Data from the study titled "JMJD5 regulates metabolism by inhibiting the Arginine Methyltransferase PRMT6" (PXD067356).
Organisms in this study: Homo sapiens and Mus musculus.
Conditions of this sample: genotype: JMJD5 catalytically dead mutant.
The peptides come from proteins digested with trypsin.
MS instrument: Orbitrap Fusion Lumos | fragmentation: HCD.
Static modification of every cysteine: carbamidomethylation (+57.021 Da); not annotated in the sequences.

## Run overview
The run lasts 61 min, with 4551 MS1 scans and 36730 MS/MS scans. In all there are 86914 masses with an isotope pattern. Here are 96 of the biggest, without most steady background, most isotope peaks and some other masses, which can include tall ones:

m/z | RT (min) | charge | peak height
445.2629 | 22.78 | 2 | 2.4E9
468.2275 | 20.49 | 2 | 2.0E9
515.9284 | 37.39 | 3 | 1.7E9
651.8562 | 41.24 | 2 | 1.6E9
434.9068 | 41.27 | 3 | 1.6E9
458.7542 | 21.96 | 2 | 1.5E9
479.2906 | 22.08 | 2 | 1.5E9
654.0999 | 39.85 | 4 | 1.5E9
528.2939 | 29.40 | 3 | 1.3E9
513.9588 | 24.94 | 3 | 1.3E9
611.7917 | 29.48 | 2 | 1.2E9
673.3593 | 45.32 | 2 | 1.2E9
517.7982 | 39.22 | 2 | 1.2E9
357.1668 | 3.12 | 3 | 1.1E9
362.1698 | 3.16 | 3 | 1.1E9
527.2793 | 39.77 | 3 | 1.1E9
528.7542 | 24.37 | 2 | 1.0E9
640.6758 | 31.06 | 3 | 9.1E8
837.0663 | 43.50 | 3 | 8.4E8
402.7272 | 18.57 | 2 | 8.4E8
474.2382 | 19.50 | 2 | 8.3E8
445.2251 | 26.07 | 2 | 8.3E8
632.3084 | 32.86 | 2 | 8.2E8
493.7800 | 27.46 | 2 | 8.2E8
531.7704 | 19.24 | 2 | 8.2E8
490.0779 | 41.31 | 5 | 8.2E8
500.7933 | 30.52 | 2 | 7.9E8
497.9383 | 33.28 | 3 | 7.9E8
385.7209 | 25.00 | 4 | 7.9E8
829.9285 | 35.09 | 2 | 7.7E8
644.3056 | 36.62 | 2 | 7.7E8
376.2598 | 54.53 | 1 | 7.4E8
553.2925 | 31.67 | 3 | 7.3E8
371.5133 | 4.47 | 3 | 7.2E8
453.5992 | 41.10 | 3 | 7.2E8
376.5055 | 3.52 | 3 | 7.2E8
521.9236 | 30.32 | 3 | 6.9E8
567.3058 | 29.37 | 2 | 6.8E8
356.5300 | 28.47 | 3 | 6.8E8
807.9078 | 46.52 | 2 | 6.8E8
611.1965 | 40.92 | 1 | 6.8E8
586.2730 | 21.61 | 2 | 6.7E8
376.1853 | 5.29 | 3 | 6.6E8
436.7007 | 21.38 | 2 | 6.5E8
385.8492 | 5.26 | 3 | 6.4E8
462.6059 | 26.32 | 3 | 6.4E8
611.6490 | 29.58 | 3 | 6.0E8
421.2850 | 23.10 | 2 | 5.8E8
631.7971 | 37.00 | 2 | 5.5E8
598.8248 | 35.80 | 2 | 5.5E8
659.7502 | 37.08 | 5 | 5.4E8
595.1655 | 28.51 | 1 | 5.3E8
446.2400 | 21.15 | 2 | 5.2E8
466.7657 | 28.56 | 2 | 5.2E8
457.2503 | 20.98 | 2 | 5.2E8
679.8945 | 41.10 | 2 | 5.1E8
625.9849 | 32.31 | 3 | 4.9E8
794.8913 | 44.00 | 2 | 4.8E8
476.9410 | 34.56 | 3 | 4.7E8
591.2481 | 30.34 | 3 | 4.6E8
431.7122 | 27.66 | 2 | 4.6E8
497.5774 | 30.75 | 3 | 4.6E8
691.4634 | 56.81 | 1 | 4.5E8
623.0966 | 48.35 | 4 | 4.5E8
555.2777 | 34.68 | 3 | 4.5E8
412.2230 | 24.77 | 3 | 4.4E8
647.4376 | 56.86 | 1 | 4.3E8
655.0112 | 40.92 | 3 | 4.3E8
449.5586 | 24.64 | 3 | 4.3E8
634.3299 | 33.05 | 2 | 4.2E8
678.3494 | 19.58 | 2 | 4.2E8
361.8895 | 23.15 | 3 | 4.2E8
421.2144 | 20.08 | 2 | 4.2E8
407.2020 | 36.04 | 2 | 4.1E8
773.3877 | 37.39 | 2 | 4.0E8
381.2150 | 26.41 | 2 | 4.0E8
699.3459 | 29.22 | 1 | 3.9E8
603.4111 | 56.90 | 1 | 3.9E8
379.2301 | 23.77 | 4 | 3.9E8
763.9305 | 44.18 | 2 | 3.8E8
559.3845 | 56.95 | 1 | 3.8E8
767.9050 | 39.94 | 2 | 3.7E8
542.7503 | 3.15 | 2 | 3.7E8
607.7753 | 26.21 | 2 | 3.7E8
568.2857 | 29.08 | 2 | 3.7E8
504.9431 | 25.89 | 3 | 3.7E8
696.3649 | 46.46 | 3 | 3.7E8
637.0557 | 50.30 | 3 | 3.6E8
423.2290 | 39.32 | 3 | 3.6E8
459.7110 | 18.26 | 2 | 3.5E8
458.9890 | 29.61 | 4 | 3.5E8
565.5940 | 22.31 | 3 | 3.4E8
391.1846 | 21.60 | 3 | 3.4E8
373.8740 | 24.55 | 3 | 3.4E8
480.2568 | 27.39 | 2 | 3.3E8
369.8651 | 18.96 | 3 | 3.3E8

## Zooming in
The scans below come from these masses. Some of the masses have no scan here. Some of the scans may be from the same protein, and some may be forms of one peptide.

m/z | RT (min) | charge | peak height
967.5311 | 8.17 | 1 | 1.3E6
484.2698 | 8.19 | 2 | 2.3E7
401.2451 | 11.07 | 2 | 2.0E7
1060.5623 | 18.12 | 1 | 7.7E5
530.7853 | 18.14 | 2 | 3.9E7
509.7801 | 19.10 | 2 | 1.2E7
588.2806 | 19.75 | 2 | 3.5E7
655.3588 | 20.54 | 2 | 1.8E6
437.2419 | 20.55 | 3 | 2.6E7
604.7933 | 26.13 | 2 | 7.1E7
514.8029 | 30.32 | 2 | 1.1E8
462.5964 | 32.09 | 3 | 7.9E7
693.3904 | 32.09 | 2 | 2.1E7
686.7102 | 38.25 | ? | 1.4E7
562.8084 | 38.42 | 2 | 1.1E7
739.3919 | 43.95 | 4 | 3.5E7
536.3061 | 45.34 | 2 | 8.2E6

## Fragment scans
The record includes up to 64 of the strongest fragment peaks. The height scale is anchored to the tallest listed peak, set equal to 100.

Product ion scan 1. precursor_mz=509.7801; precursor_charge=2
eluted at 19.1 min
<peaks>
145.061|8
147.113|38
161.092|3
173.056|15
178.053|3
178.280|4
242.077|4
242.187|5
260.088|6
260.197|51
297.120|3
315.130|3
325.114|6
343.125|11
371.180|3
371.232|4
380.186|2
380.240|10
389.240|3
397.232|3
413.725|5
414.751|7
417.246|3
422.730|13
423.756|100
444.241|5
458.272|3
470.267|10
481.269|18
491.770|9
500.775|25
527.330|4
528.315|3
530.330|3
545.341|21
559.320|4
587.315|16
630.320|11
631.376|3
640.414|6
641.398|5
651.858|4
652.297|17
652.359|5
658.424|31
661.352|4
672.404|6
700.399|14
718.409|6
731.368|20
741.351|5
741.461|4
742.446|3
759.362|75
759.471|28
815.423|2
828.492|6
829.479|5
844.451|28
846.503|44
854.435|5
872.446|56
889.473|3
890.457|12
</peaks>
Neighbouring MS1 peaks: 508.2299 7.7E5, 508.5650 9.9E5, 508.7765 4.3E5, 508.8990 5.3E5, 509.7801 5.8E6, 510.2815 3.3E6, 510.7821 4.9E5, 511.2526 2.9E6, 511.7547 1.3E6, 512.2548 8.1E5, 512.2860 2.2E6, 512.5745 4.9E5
Marked peaks: 145.061: a2, 147.113: y1, 173.056: b2, 242.077: b3-H2O, 242.187: y2-H2O, 260.088: b3, 260.197: y2, 343.125: b4-H2O, 371.180: b7-H2O(2+), 371.232: y3-H2O, 380.186: b7(2+), 380.240: y6(2+), 389.240: y3, 414.751: y7-H2O(2+), 423.756: y7(2+), 458.272: internal STIR, 481.269: y8(2+), 500.775: precursor-H2O(2+), 527.330: y4-H2O, 528.315: y4-NH3, 545.341: y4, 630.320: b6, 640.414: y5-H2O, 641.398: y5-NH3, 658.424: y5, 731.368: a7, 741.351: b7-H2O, 741.461: y6-H2O, 742.446: y6-NH3, 759.362: b7, 759.471: y6, 828.492: y7-H2O, 829.479: y7-NH3, 844.451: a8, 846.503: y7, 854.435: b8-H2O, 872.446: b8
Peptide call: GDSTIRELK, 0.99
From: Spindle assembly abnormal protein 6 homolog (SASS6, Q6UVJ0)

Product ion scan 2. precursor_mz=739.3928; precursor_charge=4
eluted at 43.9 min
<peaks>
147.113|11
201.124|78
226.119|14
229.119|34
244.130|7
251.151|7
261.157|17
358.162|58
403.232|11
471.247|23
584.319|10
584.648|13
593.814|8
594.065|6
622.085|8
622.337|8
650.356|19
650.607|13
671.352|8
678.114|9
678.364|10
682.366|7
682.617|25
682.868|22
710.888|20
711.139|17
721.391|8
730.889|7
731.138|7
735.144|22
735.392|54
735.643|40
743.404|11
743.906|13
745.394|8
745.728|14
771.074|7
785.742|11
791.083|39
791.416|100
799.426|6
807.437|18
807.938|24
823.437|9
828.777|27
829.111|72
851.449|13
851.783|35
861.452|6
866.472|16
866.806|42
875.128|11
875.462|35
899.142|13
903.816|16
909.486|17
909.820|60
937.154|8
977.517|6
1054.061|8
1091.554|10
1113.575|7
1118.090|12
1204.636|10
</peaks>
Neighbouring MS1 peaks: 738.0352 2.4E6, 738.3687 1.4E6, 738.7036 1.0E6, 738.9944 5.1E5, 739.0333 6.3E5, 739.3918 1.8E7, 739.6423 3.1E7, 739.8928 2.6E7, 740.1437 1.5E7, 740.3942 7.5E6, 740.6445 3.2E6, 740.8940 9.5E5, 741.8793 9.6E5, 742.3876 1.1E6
Marked peaks: 147.113: y1, 201.124: a2, 229.119: b2, 244.130: y2-NH3, 251.151: internal LH, 261.157: y2, 358.162: b3, 403.232: y4, 471.247: b4, 593.814: b10-H2O(2+), 671.352: b11(2+), 682.366: y23(4+), 721.391: b6, 735.144: precursor-NH3(4+), 735.392: precursor-NH3(4+) isotope, 735.643: precursor-NH3(4+) 2nd isotope, 743.404: y13(2+), 743.906: y13(2+) isotope, 745.394: y19(3+), 745.728: y19(3+) isotope, 791.083: y20(3+), 791.416: y20(3+) isotope, 807.437: y14(2+), 807.938: y14(2+) isotope, 828.777: y21(3+), 829.111: y21(3+) isotope, 851.449: b21(3+), 851.783: b21(3+) isotope, 866.472: y22(3+), 866.806: y22(3+) isotope, 875.128: b22(3+), 909.486: y23(3+), 977.517: b8, 1091.554: b9, 1204.636: b10
Peptide call: DLEILHQQNIHQLQNRLSELEAANK, 0.99
From: Spindle assembly abnormal protein 6 homolog (SASS6, Q6UVJ0)

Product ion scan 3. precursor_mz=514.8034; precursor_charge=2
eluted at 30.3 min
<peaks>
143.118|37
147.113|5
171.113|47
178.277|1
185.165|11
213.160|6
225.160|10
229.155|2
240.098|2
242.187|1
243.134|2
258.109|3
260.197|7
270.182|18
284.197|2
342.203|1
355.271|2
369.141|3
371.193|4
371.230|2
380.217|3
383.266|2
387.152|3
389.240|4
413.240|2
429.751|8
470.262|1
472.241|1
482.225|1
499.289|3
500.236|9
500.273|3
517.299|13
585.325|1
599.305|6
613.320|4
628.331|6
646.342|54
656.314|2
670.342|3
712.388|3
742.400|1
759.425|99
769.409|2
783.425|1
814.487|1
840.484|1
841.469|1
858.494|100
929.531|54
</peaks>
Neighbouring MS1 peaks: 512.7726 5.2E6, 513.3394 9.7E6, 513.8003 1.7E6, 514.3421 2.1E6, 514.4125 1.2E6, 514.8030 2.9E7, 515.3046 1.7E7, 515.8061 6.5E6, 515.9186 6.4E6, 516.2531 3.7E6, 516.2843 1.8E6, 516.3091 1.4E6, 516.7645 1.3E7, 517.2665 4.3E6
Marked peaks: 143.118: a2, 147.113: y1, 171.113: b2, 185.165: internal VL-CO, 213.160: internal VL, 240.098: internal EQ-H2O, 242.187: a3, 243.134: internal LE, 258.109: internal EQ, 260.197: y2, 270.182: b3, 284.197: internal AVL, 342.203: internal VLE, 355.271: a4, 369.141: internal EQE-H2O, 371.193: internal LEQ, 371.230: y3-H2O, 380.217: y6(2+), 383.266: b4, 387.152: internal EQE, 389.240: y3, 413.240: internal AVLE, 429.751: y7(2+), 470.262: internal VLEQ, 499.289: y4-H2O, 500.236: internal LEQE, 500.273: y4-NH3, 517.299: y4, 628.331: y5-H2O, 646.342: y5, 742.400: y6-NH3, 759.425: y6, 769.409: b7, 840.484: y7-H2O, 841.469: y7-NH3, 858.494: y7, 929.531: y8
Peptide call: VAVLEQEIK, 0.99
From: Spindle assembly abnormal protein 6 homolog (SASS6, Q6UVJ0)

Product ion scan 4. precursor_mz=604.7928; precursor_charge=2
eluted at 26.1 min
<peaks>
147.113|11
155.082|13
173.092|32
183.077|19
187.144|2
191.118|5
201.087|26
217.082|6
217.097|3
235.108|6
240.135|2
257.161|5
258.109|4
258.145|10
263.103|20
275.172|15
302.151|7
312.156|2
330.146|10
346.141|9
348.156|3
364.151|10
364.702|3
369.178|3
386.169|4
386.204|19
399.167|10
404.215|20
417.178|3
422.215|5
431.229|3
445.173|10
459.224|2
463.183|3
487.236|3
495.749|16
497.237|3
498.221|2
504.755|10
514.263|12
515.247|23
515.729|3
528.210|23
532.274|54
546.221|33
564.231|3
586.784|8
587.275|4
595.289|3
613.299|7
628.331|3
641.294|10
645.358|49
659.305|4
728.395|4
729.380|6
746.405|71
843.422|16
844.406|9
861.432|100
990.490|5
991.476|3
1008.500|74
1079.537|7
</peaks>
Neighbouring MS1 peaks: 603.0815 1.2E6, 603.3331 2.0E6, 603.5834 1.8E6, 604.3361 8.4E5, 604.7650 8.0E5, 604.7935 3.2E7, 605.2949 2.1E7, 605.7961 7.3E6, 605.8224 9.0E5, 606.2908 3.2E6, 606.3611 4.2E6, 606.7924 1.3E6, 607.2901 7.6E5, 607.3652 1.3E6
Marked peaks: 147.113: y1, 173.092: a2, 183.077: b2-H2O, 201.087: b2, 217.082: internal DT, 235.108: internal FD-CO, 257.161: y2-H2O, 258.109: internal QE, 258.145: y2-NH3, 263.103: internal FD, 275.172: y2, 330.146: b3-H2O, 346.141: internal FDT-H2O, 348.156: b3, 364.151: internal FDT, 364.702: y6-H2O(2+), 386.169: internal QEQ, 386.204: y3-H2O, 404.215: y3, 422.215: y7-H2O(2+), 445.173: b4-H2O, 463.183: b4, 495.749: y8-H2O(2+), 504.755: y8(2+), 514.263: y4-H2O, 515.247: y4-NH3, 532.274: y4, 546.221: b5-H2O, 564.231: b5, 628.331: y5-NH3, 645.358: y5, 659.305: b6-H2O, 728.395: y6-H2O, 729.380: y6-NH3, 746.405: y6, 843.422: y7-H2O, 844.406: y7-NH3, 861.432: y7, 990.490: y8-H2O, 991.476: y8-NH3, 1008.500: y8, 1079.537: y9
Peptide call: EAFDTIQEQK, 0.99
From: Spindle assembly abnormal protein 6 homolog (SASS6, Q6UVJ0)

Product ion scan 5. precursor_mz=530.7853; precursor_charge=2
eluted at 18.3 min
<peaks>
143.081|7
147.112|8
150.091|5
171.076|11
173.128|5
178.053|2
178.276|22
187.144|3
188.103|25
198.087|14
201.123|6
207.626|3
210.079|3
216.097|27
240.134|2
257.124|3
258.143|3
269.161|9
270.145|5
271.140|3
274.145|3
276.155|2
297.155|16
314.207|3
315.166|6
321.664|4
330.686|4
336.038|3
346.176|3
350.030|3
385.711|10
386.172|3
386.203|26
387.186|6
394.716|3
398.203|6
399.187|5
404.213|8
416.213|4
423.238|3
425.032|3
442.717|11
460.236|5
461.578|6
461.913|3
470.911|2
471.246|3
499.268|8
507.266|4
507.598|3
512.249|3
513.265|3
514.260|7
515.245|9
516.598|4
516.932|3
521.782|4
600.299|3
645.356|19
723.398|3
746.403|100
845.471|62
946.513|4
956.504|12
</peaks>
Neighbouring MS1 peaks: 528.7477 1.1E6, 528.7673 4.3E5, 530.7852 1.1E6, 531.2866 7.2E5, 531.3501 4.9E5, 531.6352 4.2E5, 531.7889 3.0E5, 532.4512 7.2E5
Marked peaks: 147.112: y1, 173.128: internal TV-CO, 188.103: a2, 198.087: b2-H2O, 201.123: internal TV, 216.097: b2, 257.124: internal QQ, 258.143: y2-H2O, 276.155: y2, 297.155: b3-H2O, 314.207: internal VTI, 315.166: b3, 386.203: y3-H2O, 387.186: y3-NH3, 398.203: b4-H2O, 399.187: b4-NH3, 404.213: y3, 416.213: b4, 423.238: y7(2+), 514.260: y4-H2O, 515.245: y4-NH3, 521.782: precursor-H2O(2+), 645.356: y5, 746.403: y6, 845.471: y7, 946.513: y8
Peptide call: NTVTIQQEK, 0.99
From: Spindle assembly abnormal protein 6 homolog (SASS6, Q6UVJ0)

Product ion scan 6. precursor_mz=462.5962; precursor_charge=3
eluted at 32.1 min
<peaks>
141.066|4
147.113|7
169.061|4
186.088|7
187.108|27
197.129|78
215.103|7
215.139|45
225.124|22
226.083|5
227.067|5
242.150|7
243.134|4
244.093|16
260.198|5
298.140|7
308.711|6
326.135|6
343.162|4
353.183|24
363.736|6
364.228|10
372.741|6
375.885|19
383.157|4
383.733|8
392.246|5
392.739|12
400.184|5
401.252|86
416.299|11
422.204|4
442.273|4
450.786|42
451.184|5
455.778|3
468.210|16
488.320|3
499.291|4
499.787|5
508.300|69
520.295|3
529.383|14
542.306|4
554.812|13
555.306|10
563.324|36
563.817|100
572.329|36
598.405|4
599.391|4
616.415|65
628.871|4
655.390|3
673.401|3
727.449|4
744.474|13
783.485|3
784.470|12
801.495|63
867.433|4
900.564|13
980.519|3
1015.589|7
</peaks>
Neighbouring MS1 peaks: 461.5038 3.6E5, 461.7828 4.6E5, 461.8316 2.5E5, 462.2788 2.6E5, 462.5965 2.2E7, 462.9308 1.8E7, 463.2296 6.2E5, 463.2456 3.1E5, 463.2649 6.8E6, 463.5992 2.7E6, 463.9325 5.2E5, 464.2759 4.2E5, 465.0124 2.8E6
Marked peaks: 147.113: y1, 186.088: internal GQ, 187.108: internal DV-CO, 215.103: internal DV, 215.139: a2, 225.124: b2-H2O, 242.150: internal LQ, 243.134: b2, 244.093: internal QD, 260.198: y2, 308.711: y5(2+), 343.162: internal QDV, 353.183: b3-H2O, 363.736: y6-H2O(2+), 364.228: y6-NH3(2+), 372.741: y6(2+), 392.246: y7-H2O(2+), 392.739: y7-NH3(2+), 400.184: internal QDVG, 401.252: y7(2+), 416.299: y3, 442.273: y8-NH3(2+), 450.786: y8(2+), 468.210: b4-H2O, 499.291: y9-H2O(2+), 499.787: y9-NH3(2+), 508.300: y9(2+), 529.383: y4, 563.324: y10-H2O(2+), 563.817: y10-NH3(2+), 572.329: y10(2+), 598.405: y5-H2O, 599.391: y5-NH3, 616.415: y5, 628.871: y11(2+), 727.449: y6-NH3, 744.474: y6, 783.485: y7-H2O, 784.470: y7-NH3, 801.495: y7, 900.564: y8, 1015.589: y9
Peptide call: ELQDVGQSLRIK, 0.99
From: Spindle assembly abnormal protein 6 homolog (SASS6, Q6UVJ0)

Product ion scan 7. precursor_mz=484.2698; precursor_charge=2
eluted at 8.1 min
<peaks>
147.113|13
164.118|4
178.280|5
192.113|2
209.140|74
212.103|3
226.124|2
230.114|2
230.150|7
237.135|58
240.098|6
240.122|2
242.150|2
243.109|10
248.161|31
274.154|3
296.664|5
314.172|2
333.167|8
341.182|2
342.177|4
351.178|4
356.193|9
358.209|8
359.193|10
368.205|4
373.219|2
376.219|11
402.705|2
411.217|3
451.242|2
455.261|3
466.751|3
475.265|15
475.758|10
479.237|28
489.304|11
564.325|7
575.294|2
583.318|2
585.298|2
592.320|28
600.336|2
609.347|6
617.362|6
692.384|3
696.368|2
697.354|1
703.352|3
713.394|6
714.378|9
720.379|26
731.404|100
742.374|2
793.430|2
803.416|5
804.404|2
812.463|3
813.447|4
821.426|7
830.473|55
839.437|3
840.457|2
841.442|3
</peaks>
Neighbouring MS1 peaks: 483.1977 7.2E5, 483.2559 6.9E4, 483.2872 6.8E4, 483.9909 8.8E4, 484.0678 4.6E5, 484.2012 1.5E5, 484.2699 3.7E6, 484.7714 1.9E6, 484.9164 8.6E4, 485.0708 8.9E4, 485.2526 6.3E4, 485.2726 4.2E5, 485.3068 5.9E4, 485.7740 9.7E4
Marked peaks: 147.113: y1, 209.140: a2, 212.103: internal QT-H2O, 230.114: internal QT, 230.150: y2-H2O, 237.135: b2, 240.122: b4(2+), 242.150: internal QL, 243.109: internal NQ, 248.161: y2, 296.664: b5(2+), 333.167: b3-H2O, 342.177: internal VNQ, 351.178: b3, 356.193: internal NQL, 358.209: y3-H2O, 359.193: y3-NH3, 376.219: y3, 402.705: b7-NH3(2+), 411.217: b7(2+), 451.242: a4, 455.261: internal VNQL, 475.265: precursor-H2O(2+), 475.758: precursor-NH3(2+), 479.237: b4, 489.304: y4, 564.325: a5, 575.294: b5-NH3, 592.320: b5, 600.336: y5-NH3, 617.362: y5, 692.384: a6, 703.352: b6-NH3, 713.394: y6-H2O, 714.378: y6-NH3, 720.379: b6, 731.404: y6, 793.430: a7, 803.416: b7-H2O, 804.404: b7-NH3, 812.463: y7-H2O, 813.447: y7-NH3, 821.426: b7, 830.473: y7
Peptide call: HVNQLQTK, 0.99
From: Spindle assembly abnormal protein 6 homolog (SASS6, Q6UVJ0)

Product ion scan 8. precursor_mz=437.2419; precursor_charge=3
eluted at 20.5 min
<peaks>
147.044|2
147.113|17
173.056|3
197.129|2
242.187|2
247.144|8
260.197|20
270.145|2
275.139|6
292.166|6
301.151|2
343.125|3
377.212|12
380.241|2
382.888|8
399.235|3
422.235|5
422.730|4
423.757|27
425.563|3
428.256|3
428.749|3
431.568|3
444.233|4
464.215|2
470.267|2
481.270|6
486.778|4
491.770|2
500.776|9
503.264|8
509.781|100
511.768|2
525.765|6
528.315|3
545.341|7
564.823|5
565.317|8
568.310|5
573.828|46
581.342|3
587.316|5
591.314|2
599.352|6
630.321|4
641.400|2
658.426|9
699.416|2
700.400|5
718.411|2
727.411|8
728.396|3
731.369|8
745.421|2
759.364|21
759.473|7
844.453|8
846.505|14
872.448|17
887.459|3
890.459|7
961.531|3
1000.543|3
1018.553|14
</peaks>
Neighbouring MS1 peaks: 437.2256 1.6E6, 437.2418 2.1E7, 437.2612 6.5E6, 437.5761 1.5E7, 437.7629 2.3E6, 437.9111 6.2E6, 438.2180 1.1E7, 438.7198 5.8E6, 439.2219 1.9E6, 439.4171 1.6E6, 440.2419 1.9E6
Against scan 1, this peptide measures about 291.16 Da heavier. The peaks in common include scan 1's y2, y4, y5, y6, y6(2+), y7, y7(2+) and y8(2+). Shifted by that mass, divided by the ion's charge: scan 1's b2 to 464.215 (b4 here), b7(2+) to 525.765 (b9(2+) here).
Marked peaks: 147.113: y1, 173.056: internal GD, 242.187: y2-H2O, 260.197: y2, 275.139: b2-NH3, 292.166: b2, 301.151: internal KGD, 380.241: y6(2+), 382.888: y10(3+), 399.235: internal IRE, 423.757: y7(2+), 431.568: precursor-NH3(3+), 464.215: b4, 481.270: y8(2+), 500.776: y9-H2O(2+), 509.781: y9(2+), 525.765: b9(2+), 528.315: y4-NH3, 545.341: y4, 564.823: y10-H2O(2+), 565.317: y10-NH3(2+), 573.828: y10(2+), 641.400: y5-NH3, 658.426: y5, 759.473: y6, 846.505: y7, 961.531: y8, 1000.543: y9-H2O, 1018.553: y9
Peptide call: YKGDSTIRELK, 0.99
From: Spindle assembly abnormal protein 6 homolog (SASS6, Q6UVJ0)

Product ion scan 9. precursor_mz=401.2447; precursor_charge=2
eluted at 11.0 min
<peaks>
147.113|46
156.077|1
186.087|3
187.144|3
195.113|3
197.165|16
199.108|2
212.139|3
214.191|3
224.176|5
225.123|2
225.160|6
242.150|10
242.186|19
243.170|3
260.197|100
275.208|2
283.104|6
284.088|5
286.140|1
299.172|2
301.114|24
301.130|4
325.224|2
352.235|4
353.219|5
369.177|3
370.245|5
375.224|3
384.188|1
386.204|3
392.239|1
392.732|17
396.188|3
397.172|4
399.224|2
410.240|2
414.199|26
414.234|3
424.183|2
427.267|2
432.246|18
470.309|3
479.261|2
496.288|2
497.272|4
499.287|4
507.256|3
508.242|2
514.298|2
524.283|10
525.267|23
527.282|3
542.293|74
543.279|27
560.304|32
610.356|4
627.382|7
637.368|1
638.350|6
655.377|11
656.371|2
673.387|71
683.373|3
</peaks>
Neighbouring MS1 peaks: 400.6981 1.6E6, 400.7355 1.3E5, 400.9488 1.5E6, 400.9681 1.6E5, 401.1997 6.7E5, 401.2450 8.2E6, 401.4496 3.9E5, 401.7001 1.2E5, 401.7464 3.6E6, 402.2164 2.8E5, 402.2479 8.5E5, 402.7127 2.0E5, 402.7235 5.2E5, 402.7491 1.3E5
Marked peaks: 147.113: y1, 186.087: internal QG, 214.191: a2, 224.176: b2-H2O, 225.160: b2-NH3, 242.150: internal LQ, 242.186: b2, 243.170: y2-NH3, 260.197: y2, 286.140: internal GDL, 299.172: internal LQG, 301.114: internal QGD, 352.235: b3-H2O, 353.219: b3-NH3, 370.245: b3, 375.224: y3, 392.239: precursor-H2O(2+), 392.732: precursor-NH3(2+), 410.240: b4-NH3, 414.199: internal LQGD, 414.234: y4-H2O, 427.267: b4, 432.246: y4, 514.298: a5, 524.283: b5-H2O, 525.267: b5-NH3, 542.293: b5, 543.279: y5-NH3, 560.304: y5, 627.382: a6, 637.368: b6-H2O, 638.350: b6-NH3, 655.377: b6, 673.387: y6
Peptide call: KLQGDLK, 0.99
From: Spindle assembly abnormal protein 6 homolog (SASS6, Q6UVJ0)

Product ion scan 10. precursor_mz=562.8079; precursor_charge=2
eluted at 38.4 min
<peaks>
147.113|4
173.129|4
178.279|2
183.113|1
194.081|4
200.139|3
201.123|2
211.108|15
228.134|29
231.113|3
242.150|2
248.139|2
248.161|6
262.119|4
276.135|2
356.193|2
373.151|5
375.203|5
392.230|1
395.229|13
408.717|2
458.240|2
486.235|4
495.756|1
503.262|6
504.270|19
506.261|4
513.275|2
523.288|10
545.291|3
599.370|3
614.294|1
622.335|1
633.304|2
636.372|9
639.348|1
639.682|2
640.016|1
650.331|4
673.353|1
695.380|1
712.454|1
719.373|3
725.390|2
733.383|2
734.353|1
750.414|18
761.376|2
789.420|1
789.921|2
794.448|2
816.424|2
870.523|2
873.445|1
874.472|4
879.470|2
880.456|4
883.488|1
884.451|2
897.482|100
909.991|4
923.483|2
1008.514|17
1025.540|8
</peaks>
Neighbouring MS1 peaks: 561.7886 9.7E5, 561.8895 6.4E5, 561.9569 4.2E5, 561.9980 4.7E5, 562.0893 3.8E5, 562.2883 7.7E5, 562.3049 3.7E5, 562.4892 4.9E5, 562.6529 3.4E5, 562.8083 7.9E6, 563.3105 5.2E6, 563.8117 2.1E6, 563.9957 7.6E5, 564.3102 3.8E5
Marked peaks: 147.113: y1, 200.139: a2, 211.108: b2-NH3, 228.134: b2, 242.150: internal LQ, 248.139: internal QF-CO, 248.161: y2, 262.119: internal FN, 276.135: internal QF, 356.193: internal NLQ, 375.203: b3, 395.229: y3, 503.262: internal QFNL, 504.270: y8-H2O(2+), 506.261: y4-NH3, 513.275: y8(2+), 523.288: y4, 636.372: y5, 733.383: y6-NH3, 750.414: y6, 879.470: y7-H2O, 880.456: y7-NH3, 897.482: y7, 1008.514: y8-NH3, 1025.540: y8
Peptide call: VQFNLQFTK, 0.99
From: Spindle assembly abnormal protein 6 homolog (SASS6, Q6UVJ0)

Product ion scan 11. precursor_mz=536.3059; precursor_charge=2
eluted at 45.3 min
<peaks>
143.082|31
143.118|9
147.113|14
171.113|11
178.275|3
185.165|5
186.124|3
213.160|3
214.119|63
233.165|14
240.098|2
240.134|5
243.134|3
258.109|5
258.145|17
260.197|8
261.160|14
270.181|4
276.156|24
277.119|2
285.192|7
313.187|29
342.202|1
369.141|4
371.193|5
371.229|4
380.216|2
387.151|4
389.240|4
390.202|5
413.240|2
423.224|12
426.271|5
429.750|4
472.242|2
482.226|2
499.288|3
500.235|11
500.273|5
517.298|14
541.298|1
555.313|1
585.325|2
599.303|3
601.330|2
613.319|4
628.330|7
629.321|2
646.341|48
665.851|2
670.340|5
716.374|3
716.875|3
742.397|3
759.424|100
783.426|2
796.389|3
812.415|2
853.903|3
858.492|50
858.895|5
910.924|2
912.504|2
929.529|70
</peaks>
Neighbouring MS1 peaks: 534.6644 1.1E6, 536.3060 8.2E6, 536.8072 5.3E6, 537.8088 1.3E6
Compared with scan 3, the neutral mass is about 43.00 Da heavier. Recurring here: that scan's y3, y4, y5, y6, y6(2+), y7, y7(2+) and y8. Moved by the same mass: that scan's b2 to 214.119, b3 to 313.187, b4 to 426.271, b7 to 812.415.
Marked peaks: 143.082: b1, 143.118: internal AV-CO, 147.113: y1, 171.113: internal AV, 185.165: internal VL-CO, 186.124: a2, 213.160: internal VL, 214.119: b2, 240.098: internal EQ-H2O, 243.134: internal LE, 258.109: internal EQ, 260.197: y2, 285.192: a3, 313.187: b3, 342.202: internal VLE, 369.141: internal EQE-H2O, 371.193: internal LEQ, 371.229: y3-H2O, 380.216: y6(2+), 387.151: internal EQE, 389.240: y3, 413.240: internal AVLE, 426.271: b4, 429.750: y7(2+), 499.288: y4-H2O, 500.235: internal LEQE, 500.273: y4-NH3, 517.298: y4, 555.313: b5, 628.330: y5-H2O, 629.321: y5-NH3, 646.341: y5, 742.397: y6-NH3, 759.424: y6, 812.415: b7, 858.492: y7, 912.504: y8-NH3, 929.529: y8
Peptide call: (carb)-VAVLEQEIK, 0.85
From: Spindle assembly abnormal protein 6 homolog (SASS6, Q6UVJ0)

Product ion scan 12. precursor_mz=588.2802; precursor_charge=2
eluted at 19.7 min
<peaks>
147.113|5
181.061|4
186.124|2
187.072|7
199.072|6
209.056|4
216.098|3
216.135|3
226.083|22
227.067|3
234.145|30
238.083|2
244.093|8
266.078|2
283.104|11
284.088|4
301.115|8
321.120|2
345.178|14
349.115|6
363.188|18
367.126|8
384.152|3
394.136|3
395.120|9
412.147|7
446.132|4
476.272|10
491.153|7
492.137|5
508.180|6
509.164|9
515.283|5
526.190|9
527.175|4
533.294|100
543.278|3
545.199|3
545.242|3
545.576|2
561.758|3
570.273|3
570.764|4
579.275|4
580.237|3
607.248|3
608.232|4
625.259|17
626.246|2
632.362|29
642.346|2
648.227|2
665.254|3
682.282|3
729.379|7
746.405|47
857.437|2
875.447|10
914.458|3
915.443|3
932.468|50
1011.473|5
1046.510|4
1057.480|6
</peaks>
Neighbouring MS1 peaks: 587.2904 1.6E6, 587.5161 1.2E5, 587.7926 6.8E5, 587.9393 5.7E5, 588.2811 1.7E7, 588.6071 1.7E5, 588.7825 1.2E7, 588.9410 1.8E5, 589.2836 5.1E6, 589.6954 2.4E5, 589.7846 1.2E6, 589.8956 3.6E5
Marked peaks: 147.113: y1, 187.072: internal GE, 216.098: a2, 216.135: y2-H2O, 226.083: b2-H2O, 227.067: b2-NH3, 234.145: y2, 244.093: b2, 283.104: b3-H2O, 284.088: b3-NH3, 301.115: b3, 345.178: y3-H2O, 363.188: y3, 412.147: b4-H2O, 476.272: y4, 515.283: y5-H2O, 526.190: b5-H2O, 527.175: b5-NH3, 533.294: y5, 579.275: precursor-H2O(2+), 625.259: b6-H2O, 626.246: b6-NH3, 632.362: y6, 682.282: b7-H2O, 729.379: y7-NH3, 746.405: y7, 857.437: y8-H2O, 875.447: y8, 914.458: y9-H2O, 915.443: y9-NH3, 932.468: y9, 1046.510: y10
Peptide call: ENGENVGLESK, 0.99
From: Spindle assembly abnormal protein 6 homolog (SASS6, Q6UVJ0)

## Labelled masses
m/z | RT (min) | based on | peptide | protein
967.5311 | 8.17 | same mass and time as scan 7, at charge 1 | HVNQLQTK | SASS6
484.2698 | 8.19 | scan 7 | HVNQLQTK | SASS6
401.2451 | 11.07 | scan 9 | KLQGDLK | SASS6
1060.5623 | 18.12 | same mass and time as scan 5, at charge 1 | NTVTIQQEK | SASS6
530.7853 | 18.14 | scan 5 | NTVTIQQEK | SASS6
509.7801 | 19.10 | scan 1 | GDSTIRELK | SASS6
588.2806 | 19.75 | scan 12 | ENGENVGLESK | SASS6
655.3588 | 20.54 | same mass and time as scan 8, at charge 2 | YKGDSTIRELK | SASS6
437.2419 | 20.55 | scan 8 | YKGDSTIRELK | SASS6
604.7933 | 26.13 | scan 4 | EAFDTIQEQK | SASS6
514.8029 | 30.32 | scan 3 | VAVLEQEIK | SASS6
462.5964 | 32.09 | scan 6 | ELQDVGQSLRIK | SASS6
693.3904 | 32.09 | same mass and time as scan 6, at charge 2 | ELQDVGQSLRIK | SASS6
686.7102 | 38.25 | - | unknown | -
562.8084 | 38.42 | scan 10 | VQFNLQFTK | SASS6
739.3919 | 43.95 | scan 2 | DLEILHQQNIHQLQNRLSELEAANK | SASS6
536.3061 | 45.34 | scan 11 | (carb)-VAVLEQEIK | SASS6

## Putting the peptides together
- Scans 1, 2, 3, 4, 5, 6, 7, 8, 9, 10, 11 and 12: 11 peptides of Spindle assembly abnormal protein 6 homolog (SASS6, Q6UVJ0). These scans cover residues 238-262, 269-279, 316-332, 343-352, 389-395, 405-413, 428-439, 559-567 and 590-600 of its 657 residues.